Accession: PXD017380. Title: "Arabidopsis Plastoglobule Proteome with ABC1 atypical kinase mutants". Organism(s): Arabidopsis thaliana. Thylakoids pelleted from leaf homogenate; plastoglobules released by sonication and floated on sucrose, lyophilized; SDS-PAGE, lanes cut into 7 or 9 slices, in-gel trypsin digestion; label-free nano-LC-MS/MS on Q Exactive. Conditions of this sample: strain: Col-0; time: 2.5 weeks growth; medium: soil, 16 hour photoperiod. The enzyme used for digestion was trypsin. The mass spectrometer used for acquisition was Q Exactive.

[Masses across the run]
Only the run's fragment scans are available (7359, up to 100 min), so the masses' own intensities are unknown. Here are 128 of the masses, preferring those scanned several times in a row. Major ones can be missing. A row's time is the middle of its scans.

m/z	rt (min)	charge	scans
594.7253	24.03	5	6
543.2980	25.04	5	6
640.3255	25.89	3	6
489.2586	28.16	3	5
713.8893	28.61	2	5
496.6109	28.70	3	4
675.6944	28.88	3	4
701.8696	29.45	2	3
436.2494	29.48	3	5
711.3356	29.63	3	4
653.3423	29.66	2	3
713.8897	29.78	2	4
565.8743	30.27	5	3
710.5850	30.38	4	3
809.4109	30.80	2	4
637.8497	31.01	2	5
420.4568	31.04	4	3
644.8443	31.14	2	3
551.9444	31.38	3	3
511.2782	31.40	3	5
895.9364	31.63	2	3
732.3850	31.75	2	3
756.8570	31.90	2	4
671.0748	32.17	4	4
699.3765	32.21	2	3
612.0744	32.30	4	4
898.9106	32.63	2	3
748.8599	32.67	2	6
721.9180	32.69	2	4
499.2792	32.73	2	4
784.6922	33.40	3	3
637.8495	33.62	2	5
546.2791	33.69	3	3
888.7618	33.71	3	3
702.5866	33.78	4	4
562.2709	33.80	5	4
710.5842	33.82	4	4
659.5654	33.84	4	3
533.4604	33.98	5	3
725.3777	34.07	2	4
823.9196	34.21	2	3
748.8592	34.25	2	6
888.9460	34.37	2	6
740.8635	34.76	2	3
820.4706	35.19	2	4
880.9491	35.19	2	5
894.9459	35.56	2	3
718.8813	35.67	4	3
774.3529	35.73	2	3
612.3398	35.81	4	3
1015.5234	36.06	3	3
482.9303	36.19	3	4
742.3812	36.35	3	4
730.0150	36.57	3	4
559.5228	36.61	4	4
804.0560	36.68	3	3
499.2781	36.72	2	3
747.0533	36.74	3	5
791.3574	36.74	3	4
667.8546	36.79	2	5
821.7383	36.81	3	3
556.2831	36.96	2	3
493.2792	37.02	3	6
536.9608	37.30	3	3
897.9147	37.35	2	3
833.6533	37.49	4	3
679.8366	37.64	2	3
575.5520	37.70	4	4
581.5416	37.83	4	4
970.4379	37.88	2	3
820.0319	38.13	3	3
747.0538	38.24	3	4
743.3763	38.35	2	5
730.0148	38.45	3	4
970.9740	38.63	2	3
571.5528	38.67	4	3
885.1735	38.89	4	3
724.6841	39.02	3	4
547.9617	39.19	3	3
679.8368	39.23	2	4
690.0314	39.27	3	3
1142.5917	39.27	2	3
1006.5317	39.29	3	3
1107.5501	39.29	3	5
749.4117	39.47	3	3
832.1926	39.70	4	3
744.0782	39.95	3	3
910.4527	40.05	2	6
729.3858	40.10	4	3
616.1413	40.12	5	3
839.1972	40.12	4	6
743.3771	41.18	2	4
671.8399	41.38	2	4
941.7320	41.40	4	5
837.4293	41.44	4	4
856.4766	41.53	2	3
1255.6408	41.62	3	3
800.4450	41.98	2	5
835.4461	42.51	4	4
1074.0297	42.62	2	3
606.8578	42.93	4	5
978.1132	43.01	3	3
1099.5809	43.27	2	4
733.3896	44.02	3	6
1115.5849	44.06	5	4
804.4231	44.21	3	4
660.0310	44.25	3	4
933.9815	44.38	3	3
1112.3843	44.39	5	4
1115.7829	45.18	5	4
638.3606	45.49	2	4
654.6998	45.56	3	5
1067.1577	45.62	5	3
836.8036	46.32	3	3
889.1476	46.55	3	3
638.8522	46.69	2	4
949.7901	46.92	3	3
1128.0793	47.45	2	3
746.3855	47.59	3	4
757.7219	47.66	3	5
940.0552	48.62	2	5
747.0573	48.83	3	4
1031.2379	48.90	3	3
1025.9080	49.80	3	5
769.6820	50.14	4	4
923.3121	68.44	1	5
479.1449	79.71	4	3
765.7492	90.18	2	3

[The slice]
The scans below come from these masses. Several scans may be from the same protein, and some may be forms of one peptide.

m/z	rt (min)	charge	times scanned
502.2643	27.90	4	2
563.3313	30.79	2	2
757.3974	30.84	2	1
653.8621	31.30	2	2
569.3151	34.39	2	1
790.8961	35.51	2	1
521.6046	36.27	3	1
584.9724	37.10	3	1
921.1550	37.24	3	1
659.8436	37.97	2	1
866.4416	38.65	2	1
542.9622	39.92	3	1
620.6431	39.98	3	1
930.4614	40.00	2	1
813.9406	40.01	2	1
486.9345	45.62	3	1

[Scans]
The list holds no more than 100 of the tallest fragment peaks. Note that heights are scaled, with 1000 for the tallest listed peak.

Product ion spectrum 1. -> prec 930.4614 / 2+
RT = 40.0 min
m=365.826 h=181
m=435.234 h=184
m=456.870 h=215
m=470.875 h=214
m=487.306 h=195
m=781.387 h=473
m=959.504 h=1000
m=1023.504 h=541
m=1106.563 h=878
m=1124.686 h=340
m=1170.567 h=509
Assigned peaks:
487.31  y4
1023.50  y8
1170.57  y9 +F
959.50  y8-CH4SO
1106.56  y9-CH4SO
Leading candidate: LEGYNLFLEM(ox)M(ox)AQIR (60%)
From: Protein translocase subunit SECA1, chloroplastic (SECA1, Q9SYI0), if the peptide is right

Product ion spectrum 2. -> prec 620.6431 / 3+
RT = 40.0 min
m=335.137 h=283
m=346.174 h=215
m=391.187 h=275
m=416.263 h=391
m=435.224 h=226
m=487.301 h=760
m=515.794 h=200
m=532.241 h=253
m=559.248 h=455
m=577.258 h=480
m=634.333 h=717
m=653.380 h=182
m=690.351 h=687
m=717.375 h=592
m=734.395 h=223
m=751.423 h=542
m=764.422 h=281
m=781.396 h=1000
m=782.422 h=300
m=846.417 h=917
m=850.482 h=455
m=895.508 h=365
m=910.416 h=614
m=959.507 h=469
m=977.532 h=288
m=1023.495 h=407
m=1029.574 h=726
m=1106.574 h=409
Assigned peaks:
416.26  y3 +QIR
487.30  y4 +A
634.33  y5 +M(ox)
391.19  y6(2+) +M(ox)
910.42  y7 +E
1023.50  y8 +L
577.26  b5
690.35  b6 +L
717.38  y6-CH4SO
846.42  y7-CH4SO
1106.57  y9-CH4SO
559.25  b5-H2O
335.14  internal GYN
Leading candidate: LEGYNLFLEM(ox)M(ox)AQIR (99%)
From: Protein translocase subunit SECA1, chloroplastic (SECA1, Q9SYI0)

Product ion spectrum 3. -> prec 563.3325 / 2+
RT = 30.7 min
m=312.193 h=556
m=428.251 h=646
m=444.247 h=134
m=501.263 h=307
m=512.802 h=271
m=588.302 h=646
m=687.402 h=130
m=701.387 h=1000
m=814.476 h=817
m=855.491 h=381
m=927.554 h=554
Assigned peaks:
444.25  y4
501.26  y5 +G
588.30  y6 +S
701.39  y7 +I
814.48  y8 +I
927.55  y9 +L
512.80  y10(2+) +P
312.19  b3 +TPL
Leading candidate: TPLIISGPAEK (99%)
From: Protein translocase subunit SECA1, chloroplastic (SECA1, Q9SYI0)

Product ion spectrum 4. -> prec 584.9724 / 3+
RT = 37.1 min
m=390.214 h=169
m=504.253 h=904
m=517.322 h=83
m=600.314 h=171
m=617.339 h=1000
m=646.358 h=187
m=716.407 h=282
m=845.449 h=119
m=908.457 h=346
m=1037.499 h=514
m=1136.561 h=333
Assigned peaks:
390.21  y3 +SQR
504.25  y4 +N
617.34  y5 +L
716.41  y6 +V
845.45  y7 +E
517.32  b4
646.36  b5 +E
908.46  b7 +FD
1037.50  b8 +E
1136.56  b9 +V
600.31  y5-NH3
Leading candidate: KQLFEFDEVLNSQR (99%)
From: Protein translocase subunit SECA1, chloroplastic (SECA1, Q9SYI0)

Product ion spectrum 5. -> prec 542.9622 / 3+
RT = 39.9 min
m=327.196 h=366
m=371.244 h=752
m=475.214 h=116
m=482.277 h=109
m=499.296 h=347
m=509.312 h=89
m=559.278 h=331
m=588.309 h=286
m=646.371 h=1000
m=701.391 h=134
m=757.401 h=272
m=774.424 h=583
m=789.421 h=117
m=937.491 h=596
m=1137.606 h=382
Assigned peaks:
371.24  y3 +PVR
499.30  y4 +Q
646.37  y5 +F
774.42  y6 +Q
937.49  y7 +Y
1137.61  y9 +SI
327.20  b3 +NVI
482.28  y4-NH3
757.40  y6-NH3
559.28  b5-H2O
Leading candidate: NVIYSIYQFQPVR (99%)
From: Protein translocase subunit SECA1, chloroplastic (SECA1, Q9SYI0)

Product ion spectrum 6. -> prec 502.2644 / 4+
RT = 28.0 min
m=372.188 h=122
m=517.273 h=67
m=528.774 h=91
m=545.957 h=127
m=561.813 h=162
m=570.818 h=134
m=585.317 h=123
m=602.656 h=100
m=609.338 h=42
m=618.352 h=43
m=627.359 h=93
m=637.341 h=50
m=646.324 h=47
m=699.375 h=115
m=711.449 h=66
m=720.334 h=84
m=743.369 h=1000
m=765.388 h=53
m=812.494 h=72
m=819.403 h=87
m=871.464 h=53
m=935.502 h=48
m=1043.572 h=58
Assigned peaks:
517.27  y4
743.37  y6 +PE
372.19  y6(2+)
871.46  y7 +K
528.77  y9(2+) +NA
585.32  y10(2+) +L
699.38  y12(2+) +EV
545.96  y14(3+) +TH
602.66  y16(3+) +GI
720.33  b7-H2O
819.40  b8-H2O
Leading candidate: EAGITHEVLNAKPENVER (99%)
From: Protein translocase subunit SECA1, chloroplastic (SECA1, Q9SYI0)

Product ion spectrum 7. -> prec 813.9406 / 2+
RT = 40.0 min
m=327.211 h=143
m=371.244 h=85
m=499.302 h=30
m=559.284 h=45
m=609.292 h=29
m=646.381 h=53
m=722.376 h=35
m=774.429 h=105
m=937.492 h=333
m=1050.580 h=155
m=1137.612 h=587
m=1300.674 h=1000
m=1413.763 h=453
The same neutral mass as scan 5, in a different charge state and at about the same time. The peaks in common include scan 5's y3, y4, y6, y7 and y9.
Assigned peaks:
371.24  y3 +PVR
499.30  y4 +Q
774.43  y6 +QF
937.49  y7 +Y
1050.58  y8 +I
1137.61  y9 +S
1300.67  y10 +Y
1413.76  y11 +I
Leading candidate: NVIYSIYQFQPVR (99%)
From: Protein translocase subunit SECA1, chloroplastic (SECA1, Q9SYI0)

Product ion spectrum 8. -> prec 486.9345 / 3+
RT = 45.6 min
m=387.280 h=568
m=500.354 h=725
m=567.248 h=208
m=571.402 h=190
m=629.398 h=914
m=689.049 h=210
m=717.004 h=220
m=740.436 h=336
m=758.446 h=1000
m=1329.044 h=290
Assigned peaks:
500.35  y4
629.40  y5 +E
758.45  y6 +E
740.44  y6-H2O
Leading candidate: DNLATSVEELVLR (90%)
From: Protein translocase subunit SECA1, chloroplastic (SECA1, Q9SYI0)

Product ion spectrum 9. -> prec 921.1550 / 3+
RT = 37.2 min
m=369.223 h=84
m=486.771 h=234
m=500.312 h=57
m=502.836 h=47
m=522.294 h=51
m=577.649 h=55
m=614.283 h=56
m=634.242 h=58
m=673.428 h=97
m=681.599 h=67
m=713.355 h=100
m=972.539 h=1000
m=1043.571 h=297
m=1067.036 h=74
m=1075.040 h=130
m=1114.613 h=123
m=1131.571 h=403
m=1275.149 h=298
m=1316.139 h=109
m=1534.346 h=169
Assigned peaks:
673.43  y6
972.54  y9 +PSD
486.77  y9(2+)
1043.57  y10 +A
522.29  y10(2+)
1114.61  y11 +A
1075.04  y20(2+)
1131.57  y21(2+) +I
1275.15  y24(2+) +SSI
500.31  b5
614.28  internal PSDLSN
Leading candidate: LVSSIIETSTEKEETAAPSDLSNVIK (90%)
From: Probable protein phosphatase 2C 62 (At4g33500, Q93V88)

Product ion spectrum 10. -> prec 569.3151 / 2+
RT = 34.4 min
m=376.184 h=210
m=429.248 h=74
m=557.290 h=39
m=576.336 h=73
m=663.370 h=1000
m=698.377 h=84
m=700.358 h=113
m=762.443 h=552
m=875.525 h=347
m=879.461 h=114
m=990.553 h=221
Assigned peaks:
576.34  y5
663.37  y6 +S
762.44  y7 +V
875.53  y8 +L
990.55  y9 +D
376.18  b3 +FDL
Leading candidate: FDLVSSTQLK (99%)
From: Probable protein phosphatase 2C 62 (At4g33500, Q93V88)

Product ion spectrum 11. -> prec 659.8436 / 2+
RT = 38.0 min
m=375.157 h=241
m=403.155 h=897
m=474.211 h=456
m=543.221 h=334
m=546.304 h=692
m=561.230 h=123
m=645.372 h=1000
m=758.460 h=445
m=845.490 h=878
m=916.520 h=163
Assigned peaks:
546.30  y5
645.37  y6 +V
758.46  y7 +I
845.49  y8 +S
916.52  y9 +A
403.16  b3 +(pyro)-QQY
474.21  b4 +A
561.23  b5 +S
543.22  b5-H2O
Leading candidate: (pyro)-QQYASIVASVNR (90%)
From: Protein translocase subunit SECA1, chloroplastic (SECA1, Q9SYI0)

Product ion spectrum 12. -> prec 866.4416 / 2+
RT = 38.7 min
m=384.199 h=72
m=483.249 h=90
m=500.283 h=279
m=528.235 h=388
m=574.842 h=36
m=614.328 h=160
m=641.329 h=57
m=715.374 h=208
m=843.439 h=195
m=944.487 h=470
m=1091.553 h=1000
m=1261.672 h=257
Assigned peaks:
944.49  y8
1091.55  y9 +F
1261.67  y11 +VA
641.33  b7
715.37  y6-H2O
Leading candidate: NDGAIVAFNPETEKAR (60%)
From: SWI-SNF-related chromatin binding protein (At1g57565, Q9C694), if the peptide is right

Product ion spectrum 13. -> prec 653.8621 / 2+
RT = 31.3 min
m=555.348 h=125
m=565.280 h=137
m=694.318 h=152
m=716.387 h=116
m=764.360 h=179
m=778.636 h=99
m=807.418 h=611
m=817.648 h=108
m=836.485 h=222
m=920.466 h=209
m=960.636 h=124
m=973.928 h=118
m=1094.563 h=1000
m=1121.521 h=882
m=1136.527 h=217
Assigned peaks:
565.28  y5
694.32  y6 +E
807.42  y7 +I
1094.56  y10 +SSI
Leading candidate: LVSSIIETSTEK (90%)
From: Probable protein phosphatase 2C 62 (At4g33500, Q93V88)

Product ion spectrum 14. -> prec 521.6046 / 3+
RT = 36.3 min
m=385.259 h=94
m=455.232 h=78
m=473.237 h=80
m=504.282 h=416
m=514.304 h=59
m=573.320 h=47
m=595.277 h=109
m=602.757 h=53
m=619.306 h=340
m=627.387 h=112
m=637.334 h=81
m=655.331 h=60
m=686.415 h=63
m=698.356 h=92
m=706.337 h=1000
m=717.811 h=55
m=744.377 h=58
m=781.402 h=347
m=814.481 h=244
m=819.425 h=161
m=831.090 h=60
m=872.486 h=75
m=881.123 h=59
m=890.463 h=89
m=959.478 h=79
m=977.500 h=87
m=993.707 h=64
Assigned peaks:
504.28  y4
619.31  y5 +D
706.34  y6 +S
819.43  y7 +L
890.46  y8 +A
977.50  y9 +S
744.38  b7
959.48  y9-H2O
655.33  b6-H2O
Leading candidate: LETEISALSDSELR (90%)
From: Protein translocase subunit SECA1, chloroplastic (SECA1, Q9SYI0)

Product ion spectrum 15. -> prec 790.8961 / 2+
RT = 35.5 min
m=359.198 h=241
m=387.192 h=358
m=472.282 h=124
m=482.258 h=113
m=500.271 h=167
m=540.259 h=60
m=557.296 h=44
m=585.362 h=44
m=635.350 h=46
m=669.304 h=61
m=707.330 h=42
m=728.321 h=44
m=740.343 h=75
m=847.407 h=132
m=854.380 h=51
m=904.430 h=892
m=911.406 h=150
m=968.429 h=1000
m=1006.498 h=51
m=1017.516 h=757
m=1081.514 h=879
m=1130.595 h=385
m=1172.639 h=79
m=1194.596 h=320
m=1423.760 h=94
Assigned peaks:
540.26  y4
669.30  y5 +E
740.34  y6 +A
854.38  y7 +N
911.41  y8 +G
968.43  y9 +G
1081.51  y10 +L
1194.60  y11 +I
387.19  b4
500.27  b5 +I
847.41  y8-CH4SO
904.43  y9-CH4SO
1017.52  y10-CH4SO
1130.60  y11-CH4SO
482.26  b5-H2O
Leading candidate: GTDIILGGNAEFM(ox)AR (99%)
From: Protein translocase subunit SECA1, chloroplastic (SECA1, Q9SYI0)

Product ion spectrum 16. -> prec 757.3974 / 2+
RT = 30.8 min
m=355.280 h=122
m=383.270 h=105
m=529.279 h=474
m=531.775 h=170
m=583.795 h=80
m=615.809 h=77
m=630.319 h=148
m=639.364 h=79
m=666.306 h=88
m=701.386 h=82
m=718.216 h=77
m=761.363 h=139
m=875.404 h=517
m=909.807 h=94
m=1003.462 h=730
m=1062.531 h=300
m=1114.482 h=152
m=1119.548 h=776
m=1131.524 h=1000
Assigned peaks:
529.28  y4
630.32  y5 +T
761.36  y6 +M
875.40  y7 +N
1003.46  y8 +Q
1131.52  y9 +Q
383.27  b4
1114.48  y9-NH3
Leading candidate: VGLIQQNMTPEQR (99%)
From: Protein translocase subunit SECA1, chloroplastic (SECA1, Q9SYI0)

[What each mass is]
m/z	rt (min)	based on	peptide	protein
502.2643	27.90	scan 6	EAGITHEVLNAKPENVER	SECA1
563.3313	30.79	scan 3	TPLIISGPAEK	SECA1
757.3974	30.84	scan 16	VGLIQQNMTPEQR	SECA1
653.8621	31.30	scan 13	LVSSIIETSTEK	At4g33500
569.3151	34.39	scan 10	FDLVSSTQLK	At4g33500
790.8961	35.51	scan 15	GTDIILGGNAEFM(ox)AR	SECA1
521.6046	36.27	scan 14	LETEISALSDSELR	SECA1
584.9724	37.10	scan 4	KQLFEFDEVLNSQR	SECA1
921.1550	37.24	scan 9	LVSSIIETSTEKEETAAPSDLSNVIK	At4g33500
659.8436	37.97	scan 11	(pyro)-QQYASIVASVNR	SECA1
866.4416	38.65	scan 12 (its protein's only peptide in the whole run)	NDGAIVAFNPETEKAR (uncertain)	SWI-SNF-related chromatin binding protein (Q9C694), if the peptide is right (rests on one peptide)
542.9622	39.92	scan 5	NVIYSIYQFQPVR	SECA1
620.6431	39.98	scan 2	LEGYNLFLEM(ox)M(ox)AQIR	SECA1
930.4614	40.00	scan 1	LEGYNLFLEM(ox)M(ox)AQIR (uncertain)	SECA1, if the peptide is right
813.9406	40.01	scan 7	NVIYSIYQFQPVR	SECA1
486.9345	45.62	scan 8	DNLATSVEELVLR	SECA1

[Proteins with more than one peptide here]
- Scans 2, 3, 4, 5, 6, 7, 8, 11, 14, 15 and 16: 10 peptides of Protein translocase subunit SECA1, chloroplastic (SECA1, Q9SYI0). These scans cover residues 93-118, 228-240, 263-275, 295-305, 526-543, 567-581, 789-802, 954-968 and 970-982 of its 1022 residues. Scan 1 may belong here too.
- Scans 9, 10 and 13: 3 peptides of Probable protein phosphatase 2C 62 (At4g33500, Q93V88). These scans cover residues 71-80 and 130-155 of its 724 residues.